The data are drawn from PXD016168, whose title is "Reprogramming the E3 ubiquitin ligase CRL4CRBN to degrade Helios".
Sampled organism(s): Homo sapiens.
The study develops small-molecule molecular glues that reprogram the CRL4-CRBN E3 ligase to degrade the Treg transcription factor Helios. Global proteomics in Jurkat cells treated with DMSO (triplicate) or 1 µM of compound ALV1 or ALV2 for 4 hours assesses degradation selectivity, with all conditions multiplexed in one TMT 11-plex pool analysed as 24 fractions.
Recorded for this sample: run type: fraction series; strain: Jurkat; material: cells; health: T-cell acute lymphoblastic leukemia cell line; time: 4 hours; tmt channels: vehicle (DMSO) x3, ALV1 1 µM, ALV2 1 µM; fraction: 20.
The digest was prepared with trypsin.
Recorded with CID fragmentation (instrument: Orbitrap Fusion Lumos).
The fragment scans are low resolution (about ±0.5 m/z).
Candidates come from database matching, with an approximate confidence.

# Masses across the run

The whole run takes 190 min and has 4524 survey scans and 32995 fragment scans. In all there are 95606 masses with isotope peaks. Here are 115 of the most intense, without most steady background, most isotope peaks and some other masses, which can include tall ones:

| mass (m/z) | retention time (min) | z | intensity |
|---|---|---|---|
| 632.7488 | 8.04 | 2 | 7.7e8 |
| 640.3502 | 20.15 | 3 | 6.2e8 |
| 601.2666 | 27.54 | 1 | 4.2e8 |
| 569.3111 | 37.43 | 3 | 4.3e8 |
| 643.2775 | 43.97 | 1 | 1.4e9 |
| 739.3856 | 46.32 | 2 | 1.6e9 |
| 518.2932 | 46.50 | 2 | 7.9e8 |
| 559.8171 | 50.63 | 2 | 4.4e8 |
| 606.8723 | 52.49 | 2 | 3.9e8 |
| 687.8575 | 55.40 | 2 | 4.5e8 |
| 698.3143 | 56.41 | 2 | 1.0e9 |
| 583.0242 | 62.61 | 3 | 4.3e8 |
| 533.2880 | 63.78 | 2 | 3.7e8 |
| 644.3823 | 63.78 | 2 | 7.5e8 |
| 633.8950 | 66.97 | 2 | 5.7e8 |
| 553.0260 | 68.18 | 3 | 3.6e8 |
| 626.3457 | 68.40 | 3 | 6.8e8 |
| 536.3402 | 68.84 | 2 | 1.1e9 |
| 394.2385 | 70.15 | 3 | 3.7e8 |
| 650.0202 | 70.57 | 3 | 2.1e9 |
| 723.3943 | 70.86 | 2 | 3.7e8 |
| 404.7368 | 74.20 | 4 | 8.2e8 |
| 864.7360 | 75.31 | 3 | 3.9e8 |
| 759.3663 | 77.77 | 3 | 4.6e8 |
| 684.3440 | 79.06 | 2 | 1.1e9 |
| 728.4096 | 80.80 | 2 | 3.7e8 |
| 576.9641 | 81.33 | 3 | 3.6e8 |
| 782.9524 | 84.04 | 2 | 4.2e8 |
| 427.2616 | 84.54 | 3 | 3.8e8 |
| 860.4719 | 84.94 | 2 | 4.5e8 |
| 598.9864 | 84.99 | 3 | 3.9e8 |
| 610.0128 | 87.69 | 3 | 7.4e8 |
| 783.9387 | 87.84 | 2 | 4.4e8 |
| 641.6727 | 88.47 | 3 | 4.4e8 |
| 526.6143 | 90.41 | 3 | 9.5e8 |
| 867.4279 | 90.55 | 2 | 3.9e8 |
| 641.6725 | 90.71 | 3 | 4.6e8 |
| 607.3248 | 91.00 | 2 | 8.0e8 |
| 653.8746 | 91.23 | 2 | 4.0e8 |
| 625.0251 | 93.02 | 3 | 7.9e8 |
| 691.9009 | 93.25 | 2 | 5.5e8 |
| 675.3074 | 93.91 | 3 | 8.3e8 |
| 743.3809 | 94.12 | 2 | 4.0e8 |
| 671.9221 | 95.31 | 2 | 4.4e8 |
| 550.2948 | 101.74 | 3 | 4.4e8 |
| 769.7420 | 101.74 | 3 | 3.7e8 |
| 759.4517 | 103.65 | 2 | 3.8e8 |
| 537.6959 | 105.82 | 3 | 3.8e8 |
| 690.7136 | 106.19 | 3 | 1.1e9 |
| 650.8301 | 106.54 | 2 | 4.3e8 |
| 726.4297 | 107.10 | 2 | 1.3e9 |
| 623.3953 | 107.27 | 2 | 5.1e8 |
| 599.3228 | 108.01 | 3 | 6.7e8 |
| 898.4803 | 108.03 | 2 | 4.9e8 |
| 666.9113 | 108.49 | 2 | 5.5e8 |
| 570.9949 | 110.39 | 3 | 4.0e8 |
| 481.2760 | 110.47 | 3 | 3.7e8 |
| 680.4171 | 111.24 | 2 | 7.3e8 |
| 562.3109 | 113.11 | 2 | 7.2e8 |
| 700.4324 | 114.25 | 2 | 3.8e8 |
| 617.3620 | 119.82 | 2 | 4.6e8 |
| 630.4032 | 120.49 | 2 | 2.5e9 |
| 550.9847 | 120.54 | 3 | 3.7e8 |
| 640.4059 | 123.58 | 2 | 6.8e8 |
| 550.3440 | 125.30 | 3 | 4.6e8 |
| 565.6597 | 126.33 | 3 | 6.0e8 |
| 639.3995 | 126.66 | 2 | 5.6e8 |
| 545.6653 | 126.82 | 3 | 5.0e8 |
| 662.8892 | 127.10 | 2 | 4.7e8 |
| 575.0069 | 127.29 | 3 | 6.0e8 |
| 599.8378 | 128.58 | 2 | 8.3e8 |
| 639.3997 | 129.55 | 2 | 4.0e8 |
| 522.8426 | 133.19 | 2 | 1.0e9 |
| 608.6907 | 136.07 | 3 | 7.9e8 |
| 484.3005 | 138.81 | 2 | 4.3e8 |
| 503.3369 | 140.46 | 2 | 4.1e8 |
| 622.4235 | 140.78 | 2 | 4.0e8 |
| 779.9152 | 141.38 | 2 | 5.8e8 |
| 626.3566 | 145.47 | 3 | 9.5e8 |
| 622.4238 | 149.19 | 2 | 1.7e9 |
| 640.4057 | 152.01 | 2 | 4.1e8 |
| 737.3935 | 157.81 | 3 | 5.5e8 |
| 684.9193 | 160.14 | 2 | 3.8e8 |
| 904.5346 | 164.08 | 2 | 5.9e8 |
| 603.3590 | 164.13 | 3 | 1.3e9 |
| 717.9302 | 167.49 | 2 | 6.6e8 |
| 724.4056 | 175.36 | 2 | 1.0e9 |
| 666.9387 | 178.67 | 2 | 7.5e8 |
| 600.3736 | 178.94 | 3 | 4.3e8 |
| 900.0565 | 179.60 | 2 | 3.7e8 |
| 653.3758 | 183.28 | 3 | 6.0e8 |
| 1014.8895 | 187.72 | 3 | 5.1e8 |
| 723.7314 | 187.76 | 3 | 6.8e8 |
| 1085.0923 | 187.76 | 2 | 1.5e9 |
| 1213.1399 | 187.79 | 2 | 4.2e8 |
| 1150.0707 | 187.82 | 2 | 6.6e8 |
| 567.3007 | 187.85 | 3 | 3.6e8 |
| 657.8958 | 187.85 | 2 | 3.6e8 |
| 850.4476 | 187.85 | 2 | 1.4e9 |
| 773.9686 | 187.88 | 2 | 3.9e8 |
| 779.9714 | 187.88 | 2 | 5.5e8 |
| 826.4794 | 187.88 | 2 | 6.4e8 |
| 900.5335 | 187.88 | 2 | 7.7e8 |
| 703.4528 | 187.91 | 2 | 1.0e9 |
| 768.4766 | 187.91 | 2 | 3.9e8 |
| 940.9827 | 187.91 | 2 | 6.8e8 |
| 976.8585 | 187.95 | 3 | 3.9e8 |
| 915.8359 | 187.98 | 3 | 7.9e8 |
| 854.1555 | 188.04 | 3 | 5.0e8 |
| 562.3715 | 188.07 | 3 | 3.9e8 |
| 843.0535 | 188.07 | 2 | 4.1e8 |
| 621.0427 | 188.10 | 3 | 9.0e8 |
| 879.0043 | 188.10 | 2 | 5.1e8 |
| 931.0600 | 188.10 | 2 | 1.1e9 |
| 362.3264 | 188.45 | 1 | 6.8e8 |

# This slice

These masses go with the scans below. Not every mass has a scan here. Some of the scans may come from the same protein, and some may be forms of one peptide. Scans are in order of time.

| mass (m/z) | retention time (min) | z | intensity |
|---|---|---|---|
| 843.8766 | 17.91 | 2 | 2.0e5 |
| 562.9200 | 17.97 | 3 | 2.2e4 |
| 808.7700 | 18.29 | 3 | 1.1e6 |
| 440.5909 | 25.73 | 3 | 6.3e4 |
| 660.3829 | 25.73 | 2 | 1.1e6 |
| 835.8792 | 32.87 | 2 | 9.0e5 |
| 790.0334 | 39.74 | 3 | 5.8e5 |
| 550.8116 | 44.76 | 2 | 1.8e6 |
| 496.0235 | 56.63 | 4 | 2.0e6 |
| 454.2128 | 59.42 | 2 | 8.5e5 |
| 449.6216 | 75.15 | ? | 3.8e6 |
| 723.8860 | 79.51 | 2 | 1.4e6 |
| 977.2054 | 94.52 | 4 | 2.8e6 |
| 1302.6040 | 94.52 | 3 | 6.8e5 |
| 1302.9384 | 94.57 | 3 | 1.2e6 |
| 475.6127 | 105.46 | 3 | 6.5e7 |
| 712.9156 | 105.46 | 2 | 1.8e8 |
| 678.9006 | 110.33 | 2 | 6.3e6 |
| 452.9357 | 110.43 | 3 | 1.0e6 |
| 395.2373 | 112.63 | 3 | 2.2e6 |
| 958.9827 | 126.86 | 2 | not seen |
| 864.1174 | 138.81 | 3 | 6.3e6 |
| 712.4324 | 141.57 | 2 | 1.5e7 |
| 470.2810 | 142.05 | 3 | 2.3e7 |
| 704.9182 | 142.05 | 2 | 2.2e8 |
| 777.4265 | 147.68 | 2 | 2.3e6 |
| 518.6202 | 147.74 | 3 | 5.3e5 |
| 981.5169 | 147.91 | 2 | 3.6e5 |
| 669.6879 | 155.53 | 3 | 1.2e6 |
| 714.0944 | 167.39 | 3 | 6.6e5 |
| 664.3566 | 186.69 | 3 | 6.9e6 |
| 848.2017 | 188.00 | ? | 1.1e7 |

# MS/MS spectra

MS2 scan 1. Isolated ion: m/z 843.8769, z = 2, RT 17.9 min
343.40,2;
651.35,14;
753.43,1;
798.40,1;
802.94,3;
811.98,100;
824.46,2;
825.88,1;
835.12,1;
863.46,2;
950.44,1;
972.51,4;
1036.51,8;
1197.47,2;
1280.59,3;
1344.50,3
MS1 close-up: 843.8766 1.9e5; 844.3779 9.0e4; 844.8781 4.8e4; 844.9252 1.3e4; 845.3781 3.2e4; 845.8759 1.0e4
Top candidate: (+229.16)-IM(+15.99)SC(+57.02)SPDTQC(+57.02)SR, probability 0.90
Peaks accounted for: 651.35 y5, 1036.51 b7, 1344.50 y11, 1197.47 y10, 863.46 y7, 824.46 b5, 343.40 b1, 950.44 y8

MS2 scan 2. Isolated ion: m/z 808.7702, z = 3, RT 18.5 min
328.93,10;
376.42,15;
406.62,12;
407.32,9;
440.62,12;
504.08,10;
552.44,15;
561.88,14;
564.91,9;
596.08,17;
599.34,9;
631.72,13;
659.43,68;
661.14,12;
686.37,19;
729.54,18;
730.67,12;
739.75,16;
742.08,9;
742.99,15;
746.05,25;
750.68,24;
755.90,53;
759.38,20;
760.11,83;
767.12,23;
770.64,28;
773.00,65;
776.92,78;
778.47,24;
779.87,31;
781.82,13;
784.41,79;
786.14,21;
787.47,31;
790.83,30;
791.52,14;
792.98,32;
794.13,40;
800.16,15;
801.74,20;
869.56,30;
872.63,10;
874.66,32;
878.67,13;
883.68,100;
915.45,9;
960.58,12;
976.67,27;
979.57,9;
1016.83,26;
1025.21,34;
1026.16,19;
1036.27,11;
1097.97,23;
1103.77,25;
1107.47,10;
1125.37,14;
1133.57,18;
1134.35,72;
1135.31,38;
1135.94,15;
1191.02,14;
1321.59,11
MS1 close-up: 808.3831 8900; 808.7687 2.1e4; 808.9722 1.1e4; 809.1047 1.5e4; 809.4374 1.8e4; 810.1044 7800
Top candidate: (+229.16)-SGNANSSSSAAASSK(+229.16)PGEK(+229.16), probability 0.99
Peaks accounted for: 883.68 b15²⁺, 659.43 y4, 1025.21 b18²⁺, 874.66 b15-H2O²⁺, 1016.83 y5, 1103.77 y6, 746.05 y11²⁺, 596.08 y7²⁺, 376.42 y1, 552.44 y6²⁺, 631.72 y8²⁺, 1321.59 b13

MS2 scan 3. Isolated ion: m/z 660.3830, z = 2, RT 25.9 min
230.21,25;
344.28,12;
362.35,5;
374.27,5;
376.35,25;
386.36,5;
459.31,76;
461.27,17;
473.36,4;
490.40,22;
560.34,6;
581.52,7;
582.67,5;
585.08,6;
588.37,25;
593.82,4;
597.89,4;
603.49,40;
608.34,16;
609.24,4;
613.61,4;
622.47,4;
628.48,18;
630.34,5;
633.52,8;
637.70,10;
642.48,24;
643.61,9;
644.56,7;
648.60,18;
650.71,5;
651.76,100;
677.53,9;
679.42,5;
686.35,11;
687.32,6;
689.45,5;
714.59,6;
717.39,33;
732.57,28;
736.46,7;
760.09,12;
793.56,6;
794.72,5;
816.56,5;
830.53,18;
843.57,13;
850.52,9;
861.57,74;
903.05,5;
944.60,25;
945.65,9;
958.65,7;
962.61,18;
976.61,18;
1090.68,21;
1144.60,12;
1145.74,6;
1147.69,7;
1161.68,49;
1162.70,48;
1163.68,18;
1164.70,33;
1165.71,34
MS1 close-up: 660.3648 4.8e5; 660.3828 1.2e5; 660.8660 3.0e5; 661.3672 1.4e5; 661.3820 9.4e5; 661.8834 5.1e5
Top candidate: (+229.16)-QTEELNK(+229.16), probability 0.99
Peaks accounted for: 651.76 prec-H2O²⁺, 459.31 b2, 861.57 y5, 603.49 y3, 717.39 b4, 732.57 y4, 376.35 y1, 944.60 b6, 588.37 b3, 490.40 y2, 962.61 y6, 830.53 b5, 843.57 y5-H2O, 945.65 b6 isotope, 714.59 y4-H2O, 560.34 a3, 689.45 a4

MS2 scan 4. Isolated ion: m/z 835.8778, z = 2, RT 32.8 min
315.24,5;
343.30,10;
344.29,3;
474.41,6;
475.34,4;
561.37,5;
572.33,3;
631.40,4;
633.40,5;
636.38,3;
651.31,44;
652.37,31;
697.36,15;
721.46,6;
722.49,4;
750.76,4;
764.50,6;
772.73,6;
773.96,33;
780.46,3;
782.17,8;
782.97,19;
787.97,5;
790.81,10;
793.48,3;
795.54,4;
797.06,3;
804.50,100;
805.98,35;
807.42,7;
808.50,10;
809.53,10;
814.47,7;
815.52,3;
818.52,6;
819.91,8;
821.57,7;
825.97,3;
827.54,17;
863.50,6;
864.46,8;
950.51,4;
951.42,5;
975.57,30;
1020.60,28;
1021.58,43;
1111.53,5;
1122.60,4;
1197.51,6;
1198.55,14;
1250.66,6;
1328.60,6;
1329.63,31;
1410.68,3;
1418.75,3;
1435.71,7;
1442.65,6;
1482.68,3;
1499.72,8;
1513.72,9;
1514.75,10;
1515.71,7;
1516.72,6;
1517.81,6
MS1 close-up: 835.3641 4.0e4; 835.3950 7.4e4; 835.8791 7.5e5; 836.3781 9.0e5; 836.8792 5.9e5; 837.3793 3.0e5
Compared with scan 1, the neutral mass is about 16.00 Da lighter. The peaks in common include scan 1's b1, y5, y7, y8 and y10. Shifted by that mass: that scan's b5 to 808.50, b7 to 1020.60, y11 to 1328.60.
Top candidate: (+229.16)-IMSC(+57.02)SPDTQC(+57.02)SR, probability 0.99
Peaks accounted for: 651.31 y5, 1020.60 b7, 343.30 b1, 808.50 b5, 474.41 b2, 1197.51 y10, 863.50 y7, 721.46 b4, 1328.60 y11, 633.40 y5-H2O, 561.37 b3, 315.24 a1, 950.51 y8, 780.46 a5

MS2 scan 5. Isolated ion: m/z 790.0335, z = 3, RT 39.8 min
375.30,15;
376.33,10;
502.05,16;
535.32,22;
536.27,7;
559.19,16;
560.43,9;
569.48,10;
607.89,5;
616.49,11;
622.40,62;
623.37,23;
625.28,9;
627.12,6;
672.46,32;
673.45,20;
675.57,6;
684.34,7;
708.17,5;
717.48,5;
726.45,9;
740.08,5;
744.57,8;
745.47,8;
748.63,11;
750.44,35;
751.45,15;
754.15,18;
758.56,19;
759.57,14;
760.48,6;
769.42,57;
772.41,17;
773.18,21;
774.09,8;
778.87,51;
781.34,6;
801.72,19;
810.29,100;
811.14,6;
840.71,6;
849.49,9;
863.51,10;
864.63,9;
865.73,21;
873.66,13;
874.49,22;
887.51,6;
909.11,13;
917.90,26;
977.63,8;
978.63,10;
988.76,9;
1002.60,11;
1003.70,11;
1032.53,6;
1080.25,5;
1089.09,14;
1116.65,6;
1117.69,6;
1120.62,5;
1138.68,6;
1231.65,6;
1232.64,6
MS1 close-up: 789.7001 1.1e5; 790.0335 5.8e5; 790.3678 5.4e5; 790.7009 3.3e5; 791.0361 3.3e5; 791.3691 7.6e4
Top candidate: (+229.16)-NSQISNENDC(+57.02)NLQSC(+57.02)SLR, probability 0.99
Peaks accounted for: 810.29 b12²⁺, 622.40 y5, 750.44 y6, 672.46 b4, 623.37 y5 isotope, 535.32 y4, 751.45 y6 isotope, 375.30 y3, 1002.60 b7, 748.63 y12²⁺, 616.49 b9²⁺, 569.48 y9²⁺, 863.51 y7, 977.63 y8, 744.57 b11-H2O²⁺, 536.27 y4 isotope, 1231.65 b9, 627.12 y10²⁺, 1232.64 b9 isotope, 1116.65 b8, 1120.62 y9-NH3

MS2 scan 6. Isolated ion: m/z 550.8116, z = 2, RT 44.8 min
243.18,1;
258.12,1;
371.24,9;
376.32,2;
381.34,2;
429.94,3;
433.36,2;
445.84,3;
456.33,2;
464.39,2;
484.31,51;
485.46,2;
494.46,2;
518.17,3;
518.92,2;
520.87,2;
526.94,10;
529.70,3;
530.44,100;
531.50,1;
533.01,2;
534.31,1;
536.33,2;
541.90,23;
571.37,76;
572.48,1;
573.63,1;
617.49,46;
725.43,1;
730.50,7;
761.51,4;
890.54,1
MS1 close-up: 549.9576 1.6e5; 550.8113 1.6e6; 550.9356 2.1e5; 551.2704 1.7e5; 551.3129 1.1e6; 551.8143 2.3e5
Top candidate: (+42.01)-AEQLSPGK(+229.16), probability 0.99
Peaks accounted for: 530.44 y3, 571.37 b5, 484.31 b4, 617.49 y4, 541.90 prec-H2O²⁺, 371.24 b3, 730.50 y5, 429.94 y6²⁺, 376.32 y1, 494.46 y7²⁺, 433.36 y2, 485.46 b4 isotope, 243.18 b2, 725.43 b7, 572.48 b5 isotope, 531.50 y3 isotope

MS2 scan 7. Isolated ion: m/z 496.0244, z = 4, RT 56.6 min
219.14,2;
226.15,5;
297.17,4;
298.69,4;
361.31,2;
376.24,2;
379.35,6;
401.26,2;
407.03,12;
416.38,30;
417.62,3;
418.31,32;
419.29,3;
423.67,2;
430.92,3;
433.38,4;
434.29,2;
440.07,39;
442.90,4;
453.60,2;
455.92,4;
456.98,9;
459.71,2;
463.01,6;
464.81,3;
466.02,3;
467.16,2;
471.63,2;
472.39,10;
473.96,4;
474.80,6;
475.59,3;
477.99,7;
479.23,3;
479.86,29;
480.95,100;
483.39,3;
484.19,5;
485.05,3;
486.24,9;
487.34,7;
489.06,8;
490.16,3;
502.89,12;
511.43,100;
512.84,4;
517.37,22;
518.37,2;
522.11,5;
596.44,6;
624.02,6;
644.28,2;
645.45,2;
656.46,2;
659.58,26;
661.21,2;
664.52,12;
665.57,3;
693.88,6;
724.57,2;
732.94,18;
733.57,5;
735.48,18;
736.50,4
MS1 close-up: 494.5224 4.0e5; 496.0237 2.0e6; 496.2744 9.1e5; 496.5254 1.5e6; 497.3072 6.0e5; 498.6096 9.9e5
Top candidate: (+229.16)-TWRPNHPQAFVGSVR, probability 0.99
Peaks accounted for: 480.95 y9²⁺, 511.43 b6²⁺, 440.07 b9³⁺, 418.31 y4, 416.38 b8³⁺, 659.58 b9²⁺, 517.37 y5 or b2, 732.94 b10²⁺ or y13²⁺, 735.48 y7, 664.52 y6, 489.06 y13³⁺ or b10³⁺, 736.50 y7 isotope, 419.29 y4 isotope, 665.57 y6 isotope, 361.31 y3, 656.46 b3-NH3

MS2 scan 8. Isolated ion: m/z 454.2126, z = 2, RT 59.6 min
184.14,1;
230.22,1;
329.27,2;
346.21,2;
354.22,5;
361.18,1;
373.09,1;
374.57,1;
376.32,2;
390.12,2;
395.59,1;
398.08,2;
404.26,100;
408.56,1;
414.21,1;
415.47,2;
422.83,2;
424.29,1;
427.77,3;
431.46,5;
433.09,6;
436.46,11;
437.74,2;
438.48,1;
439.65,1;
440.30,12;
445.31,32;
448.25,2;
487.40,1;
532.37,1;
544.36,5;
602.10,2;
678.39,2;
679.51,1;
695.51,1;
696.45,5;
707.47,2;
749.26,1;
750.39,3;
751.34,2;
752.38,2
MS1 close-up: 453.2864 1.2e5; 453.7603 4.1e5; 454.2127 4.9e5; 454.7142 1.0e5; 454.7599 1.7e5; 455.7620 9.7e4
Top candidate: no reliable match

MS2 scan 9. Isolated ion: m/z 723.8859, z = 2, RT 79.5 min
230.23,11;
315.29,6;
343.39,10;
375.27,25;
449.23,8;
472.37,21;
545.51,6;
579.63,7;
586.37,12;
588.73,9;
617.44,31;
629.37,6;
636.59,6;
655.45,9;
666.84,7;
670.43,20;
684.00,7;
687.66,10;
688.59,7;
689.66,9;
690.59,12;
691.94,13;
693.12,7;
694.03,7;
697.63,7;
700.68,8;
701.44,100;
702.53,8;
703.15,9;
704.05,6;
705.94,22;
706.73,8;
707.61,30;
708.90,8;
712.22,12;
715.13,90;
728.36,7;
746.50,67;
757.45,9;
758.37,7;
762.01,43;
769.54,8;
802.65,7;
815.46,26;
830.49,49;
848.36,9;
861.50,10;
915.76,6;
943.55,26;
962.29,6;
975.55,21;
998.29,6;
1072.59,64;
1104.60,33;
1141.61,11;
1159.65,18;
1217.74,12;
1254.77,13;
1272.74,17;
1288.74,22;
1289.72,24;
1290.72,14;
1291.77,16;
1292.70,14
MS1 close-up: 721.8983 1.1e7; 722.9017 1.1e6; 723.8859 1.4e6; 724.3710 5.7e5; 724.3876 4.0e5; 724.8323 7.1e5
Top candidate: (+229.16)-LENDQ(+0.98)IESLR, probability 0.99
Peaks accounted for: 701.44 b4, 715.13 prec-H2O²⁺, 746.50 y6, 1072.59 b7, 830.49 b5, 1104.60 y9, 617.44 y5, 943.55 b6, 375.27 y3, 472.37 b2, 975.55 y8, 1159.65 b8, 1272.74 b9, 1254.77 b9-H2O, 586.37 b3, 1141.61 b8-H2O, 343.39 b1, 861.50 y7, 702.53 b4 isotope, 728.36 y6-H2O, 315.29 a1

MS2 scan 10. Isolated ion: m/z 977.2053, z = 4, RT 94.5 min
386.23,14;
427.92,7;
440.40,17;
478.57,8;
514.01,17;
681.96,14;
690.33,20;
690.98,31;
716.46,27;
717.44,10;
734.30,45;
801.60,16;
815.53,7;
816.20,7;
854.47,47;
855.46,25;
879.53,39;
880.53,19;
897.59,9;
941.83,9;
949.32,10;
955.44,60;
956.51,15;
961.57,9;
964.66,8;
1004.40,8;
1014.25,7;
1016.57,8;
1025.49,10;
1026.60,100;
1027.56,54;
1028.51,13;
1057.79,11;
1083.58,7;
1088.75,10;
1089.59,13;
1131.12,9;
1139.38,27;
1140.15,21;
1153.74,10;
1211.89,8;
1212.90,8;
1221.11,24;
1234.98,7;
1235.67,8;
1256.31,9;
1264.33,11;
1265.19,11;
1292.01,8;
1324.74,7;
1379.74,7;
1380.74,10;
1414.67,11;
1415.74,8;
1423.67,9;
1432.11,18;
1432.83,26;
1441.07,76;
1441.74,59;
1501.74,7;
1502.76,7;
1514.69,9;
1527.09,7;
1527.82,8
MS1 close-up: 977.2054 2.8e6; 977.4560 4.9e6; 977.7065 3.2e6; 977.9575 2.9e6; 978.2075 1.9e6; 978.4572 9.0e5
Top candidate: (+229.16)-SPSSQYFPSNNYQQQQYYSPQAQTPDQQPNR, probability 0.90
Peaks accounted for: 1026.60 b7, 1441.07 y24²⁺, 955.44 y8, 1027.56 b7 isotope, 854.47 y7, 734.30 y13²⁺, 879.53 b6, 1139.38 b17²⁺, 716.46 b5, 855.46 y7 isotope, 690.33 y12²⁺, 880.53 b6 isotope, 440.40 b6²⁺, 801.60 b12²⁺, 956.51 y8 isotope, 386.23 y3, 1264.33 b19²⁺, 1057.79 b16²⁺, 717.44 b5 isotope, 478.57 y8²⁺, 1292.01 y21²⁺, 1211.89 b18-H2O²⁺, 1234.98 y20²⁺, 815.53 y14²⁺, 427.92 y7²⁺, 1324.74 b10, 1083.58 y9, 1379.74 y12, 1527.09 b24²⁺

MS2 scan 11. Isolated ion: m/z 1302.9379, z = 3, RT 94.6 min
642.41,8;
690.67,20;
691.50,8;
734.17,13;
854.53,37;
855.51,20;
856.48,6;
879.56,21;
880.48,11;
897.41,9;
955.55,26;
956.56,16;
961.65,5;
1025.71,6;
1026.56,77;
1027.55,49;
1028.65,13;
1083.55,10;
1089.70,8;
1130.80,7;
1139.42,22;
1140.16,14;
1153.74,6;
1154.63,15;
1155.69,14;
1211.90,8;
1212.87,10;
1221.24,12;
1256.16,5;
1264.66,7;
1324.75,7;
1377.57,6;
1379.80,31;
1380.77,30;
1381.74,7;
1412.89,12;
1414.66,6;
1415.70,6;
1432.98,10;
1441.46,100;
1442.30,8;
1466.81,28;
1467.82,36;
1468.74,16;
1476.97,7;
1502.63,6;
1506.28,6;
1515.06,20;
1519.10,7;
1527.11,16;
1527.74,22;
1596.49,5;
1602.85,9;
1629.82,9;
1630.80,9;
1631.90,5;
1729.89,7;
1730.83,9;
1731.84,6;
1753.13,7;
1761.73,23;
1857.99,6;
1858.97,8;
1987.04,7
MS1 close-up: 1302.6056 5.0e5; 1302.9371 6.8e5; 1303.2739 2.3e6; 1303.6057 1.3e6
Top candidate: (+229.16)-SPSSQYFPSNN(+0.98)YQQQQYYSPQAQTPDQQPNR, probability 0.35; alternatively (+229.16)-SPSSQYFPSN(+0.98)NYQQQQYYSPQAQTPDQQPNR, probability 0.15; alternatively (+229.16)-SPSSQYFPSNNYQQQ(+0.98)QYYSPQAQTPDQQPNR, probability 0.15; alternatively (+229.16)-SPSSQYFPSNNYQQ(+0.98)QQYYSPQAQTPDQQPNR, probability 0.10
Peaks accounted for (best match): 1441.46 y24²⁺, 1026.56 b7, 1027.55 b7 isotope, 854.53 y7, 1467.82 b23-H2O²⁺, 1379.80 y12, 1380.77 y12 isotope, 1466.81 y13, 955.55 y8, 1761.73 b28²⁺, 1139.42 b17²⁺, 879.56 b6, 1515.06 y25²⁺, 690.67 y12²⁺, 855.51 y7 isotope, 1527.11 b24²⁺, 956.56 y8 isotope, 1154.63 y10, 1155.69 y10 isotope, 734.17 y13²⁺, 1221.24 b18²⁺, 1412.89 b22²⁺, 880.48 b6 isotope, 1083.55 y9, 1602.85 b12, 1629.82 y14, 1630.80 y14 isotope, 1730.83 b13, 897.41 y15²⁺, 642.41 y5, 1858.97 b14, 1130.80 b17-H2O²⁺, 1987.04 b15, 1324.75 b10, 1476.97 b23²⁺, 1731.84 b13 isotope, 1857.99 b30-H2O²⁺, 1596.49 y26²⁺

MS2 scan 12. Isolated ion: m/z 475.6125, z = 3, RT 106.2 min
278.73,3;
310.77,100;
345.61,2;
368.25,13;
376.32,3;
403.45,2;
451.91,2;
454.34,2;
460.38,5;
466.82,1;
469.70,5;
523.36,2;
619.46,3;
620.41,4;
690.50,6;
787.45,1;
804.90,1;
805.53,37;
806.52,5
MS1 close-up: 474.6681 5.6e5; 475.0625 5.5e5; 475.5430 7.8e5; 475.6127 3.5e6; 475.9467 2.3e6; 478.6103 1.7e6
Top candidate: (+229.16)-LYLADPM(+15.99)K(+229.16), probability 0.99
Peaks accounted for: 310.77 y3²⁺, 805.53 b5, 368.25 y4²⁺, 690.50 b4, 460.38 y6²⁺, 469.70 prec-H2O³⁺, 620.41 y3, 619.46 b3, 376.32 y1, 523.36 y2

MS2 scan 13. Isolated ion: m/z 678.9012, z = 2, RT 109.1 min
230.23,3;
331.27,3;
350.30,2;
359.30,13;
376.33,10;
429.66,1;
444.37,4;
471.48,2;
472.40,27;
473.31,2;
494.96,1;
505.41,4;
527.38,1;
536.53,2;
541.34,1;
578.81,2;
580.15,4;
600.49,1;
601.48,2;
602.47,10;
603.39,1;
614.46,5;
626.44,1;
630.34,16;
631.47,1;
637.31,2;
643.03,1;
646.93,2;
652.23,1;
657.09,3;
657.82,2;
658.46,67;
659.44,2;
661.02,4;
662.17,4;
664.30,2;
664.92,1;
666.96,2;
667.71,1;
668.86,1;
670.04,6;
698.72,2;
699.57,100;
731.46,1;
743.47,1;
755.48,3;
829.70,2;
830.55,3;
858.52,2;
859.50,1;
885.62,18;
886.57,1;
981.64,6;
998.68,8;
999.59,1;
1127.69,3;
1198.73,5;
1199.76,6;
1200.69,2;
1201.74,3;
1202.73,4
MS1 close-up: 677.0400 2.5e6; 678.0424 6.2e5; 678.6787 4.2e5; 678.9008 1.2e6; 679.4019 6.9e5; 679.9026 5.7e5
Top candidate: (+229.16)-ELWPPEK(+229.16), probability 0.99
Peaks accounted for: 699.57 y4, 658.46 b3, 472.40 b2, 885.62 y5, 630.34 a3, 359.30 b1, 376.33 y1, 602.47 y3, 998.68 y6, 670.04 prec-H2O²⁺, 505.41 y2, 444.37 a2, 331.27 a1, 755.48 b4, 473.31 b2 isotope, 659.44 b3 isotope, 999.59 y6 isotope, 603.39 y3 isotope, 886.57 y5 isotope

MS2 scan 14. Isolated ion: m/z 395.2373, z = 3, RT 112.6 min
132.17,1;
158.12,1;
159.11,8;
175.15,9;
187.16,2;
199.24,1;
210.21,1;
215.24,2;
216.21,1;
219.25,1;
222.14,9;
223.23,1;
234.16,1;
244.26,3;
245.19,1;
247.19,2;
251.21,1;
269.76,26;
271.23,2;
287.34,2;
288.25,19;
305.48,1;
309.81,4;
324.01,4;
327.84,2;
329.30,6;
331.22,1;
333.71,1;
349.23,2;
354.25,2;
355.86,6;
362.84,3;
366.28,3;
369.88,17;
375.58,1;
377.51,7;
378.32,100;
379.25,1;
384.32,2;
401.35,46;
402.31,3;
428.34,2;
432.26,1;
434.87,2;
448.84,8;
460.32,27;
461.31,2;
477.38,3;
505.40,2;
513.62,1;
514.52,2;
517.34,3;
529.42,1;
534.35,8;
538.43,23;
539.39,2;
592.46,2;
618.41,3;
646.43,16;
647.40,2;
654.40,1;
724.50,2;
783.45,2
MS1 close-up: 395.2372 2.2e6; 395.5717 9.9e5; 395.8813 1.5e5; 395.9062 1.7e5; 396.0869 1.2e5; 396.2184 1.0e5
Top candidate: (+229.16)-VMWHLLR, probability 0.99
Peaks accounted for: 401.35 y3, 460.32 b2, 269.76 y4²⁺, 538.43 y4, 288.25 y2, 646.43 b3, 175.15 y1, 448.84 b5²⁺, 159.11 immonium W, 329.30 b1, 402.31 y3 isotope, 362.84 y5²⁺, 618.41 a3, 647.40 b3 isotope, 539.39 y4 isotope, 428.34 y6²⁺, 461.31 b2 isotope

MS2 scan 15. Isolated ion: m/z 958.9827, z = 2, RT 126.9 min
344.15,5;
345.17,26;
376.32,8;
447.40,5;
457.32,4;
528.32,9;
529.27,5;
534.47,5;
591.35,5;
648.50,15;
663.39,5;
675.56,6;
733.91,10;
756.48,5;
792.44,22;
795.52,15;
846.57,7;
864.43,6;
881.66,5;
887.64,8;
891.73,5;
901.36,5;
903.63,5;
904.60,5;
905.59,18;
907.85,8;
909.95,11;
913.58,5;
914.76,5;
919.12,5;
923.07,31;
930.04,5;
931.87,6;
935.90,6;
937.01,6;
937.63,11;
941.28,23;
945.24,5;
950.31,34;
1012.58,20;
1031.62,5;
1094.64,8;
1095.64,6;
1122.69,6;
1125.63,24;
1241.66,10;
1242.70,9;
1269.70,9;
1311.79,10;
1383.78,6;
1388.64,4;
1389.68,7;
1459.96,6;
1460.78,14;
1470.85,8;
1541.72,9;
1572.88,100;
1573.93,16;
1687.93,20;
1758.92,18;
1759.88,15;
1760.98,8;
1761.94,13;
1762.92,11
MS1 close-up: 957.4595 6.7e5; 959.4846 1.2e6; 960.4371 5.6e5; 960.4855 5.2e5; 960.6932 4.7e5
Top candidate: (+229.16)-N(+0.98)GGFGELGC(+57.02)FGGSAK(+229.16), probability 0.90
Peaks accounted for: 1572.88 y14, 950.31 prec-H2O²⁺, 345.17 b1, 1125.63 y9, 792.44 b6, 1012.58 y8, 905.59 b7, 1573.93 y14 isotope, 795.52 y6, 648.50 y5, 937.63 y7-H2O, 1241.66 a10, 1311.79 y11, 1541.72 b14, 1269.70 b10, 887.64 b7-H2O, 376.32 y1, 1470.85 b13, 1094.64 a9, 1383.78 b12, 1122.69 b9, 534.47 y3, 447.40 y2, 591.35 y4, 663.39 b5

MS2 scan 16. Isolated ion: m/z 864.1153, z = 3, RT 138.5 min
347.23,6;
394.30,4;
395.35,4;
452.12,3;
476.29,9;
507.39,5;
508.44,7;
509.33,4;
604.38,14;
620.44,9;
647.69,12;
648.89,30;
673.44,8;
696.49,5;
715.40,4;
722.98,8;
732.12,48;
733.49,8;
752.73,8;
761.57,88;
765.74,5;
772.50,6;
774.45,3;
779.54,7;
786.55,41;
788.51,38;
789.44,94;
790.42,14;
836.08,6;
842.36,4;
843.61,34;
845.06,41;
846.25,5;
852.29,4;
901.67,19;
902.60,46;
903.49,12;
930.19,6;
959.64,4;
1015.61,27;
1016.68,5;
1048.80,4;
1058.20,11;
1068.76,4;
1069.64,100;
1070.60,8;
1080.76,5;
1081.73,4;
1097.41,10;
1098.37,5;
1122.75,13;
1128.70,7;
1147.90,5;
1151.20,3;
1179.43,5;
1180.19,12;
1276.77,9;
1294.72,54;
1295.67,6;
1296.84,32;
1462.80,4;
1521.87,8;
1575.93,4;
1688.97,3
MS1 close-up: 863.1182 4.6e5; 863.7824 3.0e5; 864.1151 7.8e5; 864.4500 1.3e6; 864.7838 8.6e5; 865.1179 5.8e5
Top candidate: (+229.16)-EAQDLGPEPQPALLLGQQEGDR, probability 0.99
Peaks accounted for: 1069.64 b8, 789.44 y7, 761.57 y14²⁺, 1294.72 b10, 732.12 b12²⁺, 902.60 y8, 845.06 b14²⁺, 786.55 b5, 788.51 b13²⁺, 843.61 b6, 1296.84 y12, 648.89 y12²⁺, 1015.61 y9, 901.67 b15²⁺, 790.42 y7 isotope, 604.38 y5, 1122.75 b19²⁺, 903.49 y8 isotope, 1058.20 b18²⁺, 476.29 y4, 1276.77 b10-H2O, 1070.60 b8 isotope, 722.98 b12-H2O²⁺, 673.44 b4, 1521.87 y14, 508.44 y9²⁺, 1128.70 y10, 779.54 b13-H2O²⁺, 772.50 y7-NH3, 930.19 b16²⁺, 836.08 b14-H2O²⁺, 347.23 y3, 1295.67 b10 isotope, 1016.68 y9 isotope, 696.49 b11²⁺, 395.35 y7²⁺, 1575.93 b13, 1462.80 b12, 959.64 y18²⁺, 715.40 y6-NH3, 1151.20 b20²⁺, 1688.97 b14

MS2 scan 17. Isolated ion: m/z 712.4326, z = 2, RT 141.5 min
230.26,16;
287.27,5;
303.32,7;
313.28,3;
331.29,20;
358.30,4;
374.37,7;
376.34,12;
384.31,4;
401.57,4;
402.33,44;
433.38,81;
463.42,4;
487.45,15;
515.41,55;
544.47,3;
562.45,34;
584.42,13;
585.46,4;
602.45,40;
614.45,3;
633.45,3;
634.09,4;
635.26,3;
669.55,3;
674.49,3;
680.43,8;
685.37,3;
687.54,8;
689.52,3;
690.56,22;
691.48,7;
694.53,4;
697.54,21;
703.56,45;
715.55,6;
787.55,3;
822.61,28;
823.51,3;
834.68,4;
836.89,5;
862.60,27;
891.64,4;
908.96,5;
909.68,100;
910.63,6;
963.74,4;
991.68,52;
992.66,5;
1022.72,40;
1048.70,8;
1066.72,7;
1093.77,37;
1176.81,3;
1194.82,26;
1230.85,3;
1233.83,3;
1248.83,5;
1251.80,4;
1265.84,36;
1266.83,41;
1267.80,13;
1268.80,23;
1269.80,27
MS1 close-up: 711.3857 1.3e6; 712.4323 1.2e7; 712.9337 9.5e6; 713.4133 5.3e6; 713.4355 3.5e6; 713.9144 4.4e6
Top candidate: (+229.16)-TAISLFEGK(+229.16), probability 0.99
Peaks accounted for: 909.68 y6, 433.38 y2, 515.41 b3, 991.68 b7, 703.56 prec-H2O²⁺, 402.33 b2, 1022.72 y7, 602.45 b4, 1093.77 y8, 562.45 y3, 822.61 y5, 862.60 b6, 697.54 b5-H2O, 331.29 b1, 487.45 a3, 584.42 b4-H2O, 376.34 y1, 1048.70 b8, 687.54 a5, 303.32 a1, 374.37 a2, 715.55 b5, 910.63 y6 isotope, 992.66 b7 isotope, 963.74 a7, 891.64 y6-H2O, 384.31 b2-H2O, 834.68 a6, 358.30 y1-H2O, 544.47 y3-H2O, 823.51 y5 isotope

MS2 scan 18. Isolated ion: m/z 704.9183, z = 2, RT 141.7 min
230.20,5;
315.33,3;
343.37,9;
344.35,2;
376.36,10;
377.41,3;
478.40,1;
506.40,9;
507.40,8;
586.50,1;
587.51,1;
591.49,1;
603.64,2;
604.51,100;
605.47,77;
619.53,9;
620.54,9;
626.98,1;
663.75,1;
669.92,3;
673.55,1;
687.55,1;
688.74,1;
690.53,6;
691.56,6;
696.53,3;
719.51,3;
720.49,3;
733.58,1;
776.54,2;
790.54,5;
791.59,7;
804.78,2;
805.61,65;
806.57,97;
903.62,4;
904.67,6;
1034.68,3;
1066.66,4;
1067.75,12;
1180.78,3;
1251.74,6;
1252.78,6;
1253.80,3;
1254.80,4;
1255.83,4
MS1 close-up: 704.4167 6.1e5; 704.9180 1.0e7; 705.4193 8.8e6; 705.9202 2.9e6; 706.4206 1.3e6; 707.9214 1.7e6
Relative to scan 12, the neutral mass is about 15.99 Da lighter. The peaks in common include that scan's b3, b4, b5 and y1. Shifted by that mass: scan 12's y2 to 507.40, y3 to 604.51.
Top candidate: (+229.16)-LYLADPMK(+229.16), probability 0.99
Peaks accounted for: 604.51 y3, 805.61 b5, 376.36 y1, 343.37 b1, 506.40 b2, 619.53 b3, 507.40 y2, 690.53 b4, 790.54 y5, 903.62 y6, 1066.66 y7, 315.33 a1, 719.51 y4, 377.41 y1 isotope, 586.50 y3-H2O, 591.49 a3, 478.40 a2

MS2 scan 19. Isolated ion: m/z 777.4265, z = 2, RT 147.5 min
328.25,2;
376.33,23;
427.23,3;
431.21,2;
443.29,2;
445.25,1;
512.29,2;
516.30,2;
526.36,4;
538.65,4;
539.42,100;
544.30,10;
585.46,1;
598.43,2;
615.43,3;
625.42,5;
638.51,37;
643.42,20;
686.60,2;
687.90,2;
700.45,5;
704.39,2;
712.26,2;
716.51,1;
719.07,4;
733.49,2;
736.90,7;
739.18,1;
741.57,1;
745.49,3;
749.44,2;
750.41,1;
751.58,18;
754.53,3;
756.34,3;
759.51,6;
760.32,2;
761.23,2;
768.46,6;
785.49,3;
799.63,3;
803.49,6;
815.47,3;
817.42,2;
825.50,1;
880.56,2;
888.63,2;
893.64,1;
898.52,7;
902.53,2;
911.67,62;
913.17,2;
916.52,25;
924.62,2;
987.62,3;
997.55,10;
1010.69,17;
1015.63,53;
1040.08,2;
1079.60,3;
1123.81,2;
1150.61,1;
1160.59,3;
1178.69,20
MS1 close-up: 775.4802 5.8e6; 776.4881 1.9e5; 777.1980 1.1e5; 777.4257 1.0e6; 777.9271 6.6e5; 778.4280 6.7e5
Top candidate: VTDDLVC(+57.02)LVYK(+229.16), probability 0.99
Peaks accounted for: 539.42 y2, 911.67 y5, 1015.63 b9, 638.51 y3, 916.52 b8, 376.33 y1, 1178.69 b10, 643.42 b6, 751.58 y4, 1010.69 y6, 544.30 b5, 997.55 b9-H2O, 898.52 b8-H2O, 768.46 prec-H2O²⁺, 803.49 b7, 625.42 b6-H2O, 526.36 b5-H2O, 615.43 a6, 785.49 b7-H2O, 987.62 a9, 1160.59 b10-H2O, 1123.81 y7

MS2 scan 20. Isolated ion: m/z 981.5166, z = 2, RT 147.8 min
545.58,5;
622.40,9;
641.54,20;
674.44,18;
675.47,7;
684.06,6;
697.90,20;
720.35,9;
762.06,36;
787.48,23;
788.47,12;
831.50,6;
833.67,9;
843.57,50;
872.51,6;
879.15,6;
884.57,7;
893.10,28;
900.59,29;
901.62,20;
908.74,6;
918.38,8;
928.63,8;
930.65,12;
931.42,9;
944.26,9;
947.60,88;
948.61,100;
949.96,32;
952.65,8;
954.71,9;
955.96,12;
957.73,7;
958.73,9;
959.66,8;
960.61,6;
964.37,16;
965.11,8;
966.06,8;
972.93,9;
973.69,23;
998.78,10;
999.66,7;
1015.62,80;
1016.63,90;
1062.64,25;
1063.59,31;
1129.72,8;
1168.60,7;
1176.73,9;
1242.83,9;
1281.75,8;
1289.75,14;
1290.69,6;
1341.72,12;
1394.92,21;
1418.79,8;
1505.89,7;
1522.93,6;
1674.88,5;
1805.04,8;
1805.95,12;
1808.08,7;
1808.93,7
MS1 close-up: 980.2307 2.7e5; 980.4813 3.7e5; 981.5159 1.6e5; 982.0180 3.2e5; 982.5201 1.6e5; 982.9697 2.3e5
Top candidate: (+229.16)-NNSELLN(+0.98)NLGNFINR, probability 0.98
Peaks accounted for: 947.60 y8, 1015.62 b7, 900.59 b6, 1062.64 y9, 787.48 b5, 901.62 b6 isotope, 674.44 b4, 930.65 y8-NH3, 788.47 b5 isotope, 833.67 y7, 720.35 y6, 1242.83 b9, 972.93 prec-H2O²⁺, 1281.75 b10-H2O, 1129.72 b8, 675.47 b4 isotope, 872.51 a6

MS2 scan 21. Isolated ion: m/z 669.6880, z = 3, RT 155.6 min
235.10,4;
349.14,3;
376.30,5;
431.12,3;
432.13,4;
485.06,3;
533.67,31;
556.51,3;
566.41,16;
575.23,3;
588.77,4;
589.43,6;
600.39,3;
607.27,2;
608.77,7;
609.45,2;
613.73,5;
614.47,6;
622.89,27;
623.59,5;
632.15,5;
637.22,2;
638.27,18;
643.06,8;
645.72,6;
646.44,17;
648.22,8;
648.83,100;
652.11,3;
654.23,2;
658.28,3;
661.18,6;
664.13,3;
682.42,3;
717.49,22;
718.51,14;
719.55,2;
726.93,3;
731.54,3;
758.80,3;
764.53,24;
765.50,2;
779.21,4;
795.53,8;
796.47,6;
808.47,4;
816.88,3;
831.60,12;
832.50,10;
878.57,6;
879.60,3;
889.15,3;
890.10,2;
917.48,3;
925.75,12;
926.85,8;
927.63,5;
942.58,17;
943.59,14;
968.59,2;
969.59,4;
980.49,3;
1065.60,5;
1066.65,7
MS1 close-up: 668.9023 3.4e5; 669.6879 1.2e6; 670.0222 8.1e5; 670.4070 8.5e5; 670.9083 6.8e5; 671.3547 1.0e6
Top candidate: (+229.16)-M(+15.99)FASLFPHNPQFIGR, probability 0.99
Peaks accounted for: 533.67 y9²⁺, 717.49 y6, 942.58 b6, 831.60 y7, 795.53 b5, 1065.60 y9, 485.06 y8²⁺, 682.42 b4, 968.59 y8

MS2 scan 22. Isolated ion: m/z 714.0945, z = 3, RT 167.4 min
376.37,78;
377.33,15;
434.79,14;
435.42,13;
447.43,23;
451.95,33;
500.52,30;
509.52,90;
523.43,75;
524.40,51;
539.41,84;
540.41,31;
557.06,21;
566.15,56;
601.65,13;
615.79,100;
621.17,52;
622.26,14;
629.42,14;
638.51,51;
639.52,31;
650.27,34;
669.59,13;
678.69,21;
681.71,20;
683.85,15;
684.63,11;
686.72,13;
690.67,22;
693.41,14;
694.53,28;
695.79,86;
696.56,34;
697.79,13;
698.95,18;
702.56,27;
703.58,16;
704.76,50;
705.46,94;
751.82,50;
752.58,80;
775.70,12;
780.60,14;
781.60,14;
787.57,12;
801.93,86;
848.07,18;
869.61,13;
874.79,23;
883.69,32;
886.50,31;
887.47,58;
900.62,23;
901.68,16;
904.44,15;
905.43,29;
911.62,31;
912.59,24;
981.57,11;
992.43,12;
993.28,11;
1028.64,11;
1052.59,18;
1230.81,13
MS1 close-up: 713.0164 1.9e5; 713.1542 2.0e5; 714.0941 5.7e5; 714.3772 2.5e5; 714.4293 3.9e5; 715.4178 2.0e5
Compared with scan 19, the neutral mass is about 586.42 Da heavier. The peaks in common include scan 19's y1, y2, y3 and y5.
Top candidate: (+229.16)-K(+229.16)VTDDLVC(+57.02)LVYK(+229.16), probability 0.99
Peaks accounted for: 615.79 b7²⁺, 509.52 b5²⁺, 801.93 b10²⁺, 695.79 b8²⁺, 539.41 y2, 376.37 y1, 566.15 b6²⁺, 638.51 y3, 451.95 b4²⁺, 540.41 y2 isotope, 911.62 y5, 557.06 b6-H2O²⁺, 377.33 y1 isotope, 686.72 b2 or b8-H2O²⁺, 669.59 b2-NH3, 787.57 b3

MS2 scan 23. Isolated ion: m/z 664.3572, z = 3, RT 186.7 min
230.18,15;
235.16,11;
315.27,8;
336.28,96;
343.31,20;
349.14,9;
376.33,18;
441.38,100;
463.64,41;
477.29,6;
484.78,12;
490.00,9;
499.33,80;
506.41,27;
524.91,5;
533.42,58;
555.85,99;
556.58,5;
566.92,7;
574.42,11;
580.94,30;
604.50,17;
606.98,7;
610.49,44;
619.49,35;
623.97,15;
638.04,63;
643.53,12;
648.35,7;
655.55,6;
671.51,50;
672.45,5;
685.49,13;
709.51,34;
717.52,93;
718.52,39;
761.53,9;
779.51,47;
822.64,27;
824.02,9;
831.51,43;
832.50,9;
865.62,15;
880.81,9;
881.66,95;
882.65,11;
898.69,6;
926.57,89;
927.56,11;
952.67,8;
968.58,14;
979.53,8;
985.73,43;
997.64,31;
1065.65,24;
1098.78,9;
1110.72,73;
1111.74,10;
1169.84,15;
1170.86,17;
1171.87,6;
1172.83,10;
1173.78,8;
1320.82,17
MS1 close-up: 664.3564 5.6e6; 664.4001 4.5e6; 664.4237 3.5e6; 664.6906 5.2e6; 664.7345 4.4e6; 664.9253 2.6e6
Against scan 21, this peptide measures about 15.99 Da lighter. Recurring here: scan 21's y6, y7, y8, y8²⁺, y9 and y9²⁺. Moved by the same mass: that scan's b5 to 779.51, b6 to 926.57.
Top candidate: (+229.16)-MFASLFPHNPQFIGR, probability 0.99
Peaks accounted for: 717.52 y6, 926.57 b6, 638.04 b9²⁺, 533.42 y9²⁺, 779.51 b5, 831.51 y7, 718.52 y6 isotope, 580.94 b8²⁺, 1065.65 y9, 968.58 y8, 484.78 y8²⁺, 927.56 b6 isotope, 832.50 y7 isotope, 824.02 b12²⁺, 761.53 b5-H2O, 880.81 b13²⁺, 606.98 y10²⁺, 648.35 b4-H2O, 898.69 a6

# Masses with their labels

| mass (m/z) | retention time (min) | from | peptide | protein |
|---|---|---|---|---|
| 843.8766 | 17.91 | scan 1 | (+229.16)-IM(+15.99)SC(+57.02)SPDTQC(+57.02)SR | UBE2O |
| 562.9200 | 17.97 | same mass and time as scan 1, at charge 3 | (+229.16)-IM(+15.99)SC(+57.02)SPDTQC(+57.02)SR | UBE2O |
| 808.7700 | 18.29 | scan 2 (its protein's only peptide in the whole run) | (+229.16)-SGNANSSSSAAASSK(+229.16)PGEK(+229.16) | SOX4 (rests on one peptide) |
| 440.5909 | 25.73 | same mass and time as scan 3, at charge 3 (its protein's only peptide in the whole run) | (+229.16)-QTEELNK(+229.16) | KRT31 (or a close relative), a contaminant (rests on one peptide) |
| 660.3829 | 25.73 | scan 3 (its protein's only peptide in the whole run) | (+229.16)-QTEELNK(+229.16) | KRT31 (or a close relative), a contaminant (rests on one peptide) |
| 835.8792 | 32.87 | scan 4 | (+229.16)-IMSC(+57.02)SPDTQC(+57.02)SR | UBE2O |
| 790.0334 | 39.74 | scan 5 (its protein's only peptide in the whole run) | (+229.16)-NSQISNENDC(+57.02)NLQSC(+57.02)SLR | RMI1 (rests on one peptide) |
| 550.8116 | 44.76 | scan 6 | (+42.01)-AEQLSPGK(+229.16) | RNF113A |
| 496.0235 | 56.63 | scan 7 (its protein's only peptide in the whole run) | (+229.16)-TWRPNHPQAFVGSVR | CCDC59 (rests on one peptide) |
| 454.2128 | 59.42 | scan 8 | unknown | - |
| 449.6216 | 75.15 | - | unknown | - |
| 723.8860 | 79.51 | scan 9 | (+229.16)-LENDQ(+0.98)IESLR | MARS1 |
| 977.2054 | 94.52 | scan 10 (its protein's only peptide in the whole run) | (+229.16)-SPSSQYFPSNNYQQQQYYSPQAQTPDQQPNR | SLAIN1 (rests on one peptide) |
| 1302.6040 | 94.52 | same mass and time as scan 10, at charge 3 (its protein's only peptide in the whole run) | (+229.16)-SPSSQYFPSNNYQQQQYYSPQAQTPDQQPNR | SLAIN1 (rests on one peptide) |
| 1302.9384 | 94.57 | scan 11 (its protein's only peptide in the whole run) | (+229.16)-SPSSQYFPSNN(+0.98)YQQQQYYSPQAQTPDQQPNR (only a guess) | SLAIN1, if the peptide is right (rests on one peptide) |
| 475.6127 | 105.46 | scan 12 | (+229.16)-LYLADPM(+15.99)K(+229.16) | SRP9 |
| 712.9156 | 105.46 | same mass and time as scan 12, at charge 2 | (+229.16)-LYLADPM(+15.99)K(+229.16) | SRP9 |
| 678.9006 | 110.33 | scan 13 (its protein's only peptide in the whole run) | (+229.16)-ELWPPEK(+229.16) | PET100 (rests on one peptide) |
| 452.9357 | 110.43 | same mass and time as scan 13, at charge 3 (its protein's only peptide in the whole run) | (+229.16)-ELWPPEK(+229.16) | PET100 (rests on one peptide) |
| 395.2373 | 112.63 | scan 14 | (+229.16)-VMWHLLR | FBXL12 |
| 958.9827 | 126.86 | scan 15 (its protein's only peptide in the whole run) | (+229.16)-N(+0.98)GGFGELGC(+57.02)FGGSAK(+229.16) | MEX3A (rests on one peptide) |
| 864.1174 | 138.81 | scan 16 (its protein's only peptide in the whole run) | (+229.16)-EAQDLGPEPQPALLLGQQEGDR | SMPD2 (rests on one peptide) |
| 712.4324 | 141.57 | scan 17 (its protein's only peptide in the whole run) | (+229.16)-TAISLFEGK(+229.16) | ACTR8 (rests on one peptide) |
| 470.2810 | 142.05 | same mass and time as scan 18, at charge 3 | (+229.16)-LYLADPMK(+229.16) | SRP9 |
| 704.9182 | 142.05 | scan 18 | (+229.16)-LYLADPMK(+229.16) | SRP9 |
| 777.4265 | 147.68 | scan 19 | VTDDLVC(+57.02)LVYK(+229.16) | SRP9 |
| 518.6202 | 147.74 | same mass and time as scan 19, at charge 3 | VTDDLVC(+57.02)LVYK(+229.16) | SRP9 |
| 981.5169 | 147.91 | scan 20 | (+229.16)-NNSELLN(+0.98)NLGNFINR | MARS1 |
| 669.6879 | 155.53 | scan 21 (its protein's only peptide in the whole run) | (+229.16)-M(+15.99)FASLFPHNPQFIGR | RPF1 (rests on one peptide) |
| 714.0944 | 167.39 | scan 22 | (+229.16)-K(+229.16)VTDDLVC(+57.02)LVYK(+229.16) | SRP9 |
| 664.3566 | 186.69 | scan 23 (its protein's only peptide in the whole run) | (+229.16)-MFASLFPHNPQFIGR | RPF1 (rests on one peptide) |
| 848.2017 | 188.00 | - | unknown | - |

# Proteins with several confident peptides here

- Scans 9 and 20: 2 peptides of Methionine--tRNA ligase, cytoplasmic (MARS1, P56192). These scans cover residues 642-656 and 805-814 of its 900 residues.
- Scans 12, 18, 19 and 22: 3 peptides of Signal recognition particle 9 kDa protein (SRP9, P49458). These scans cover residues 17-24 and 41-52 of its 86 residues.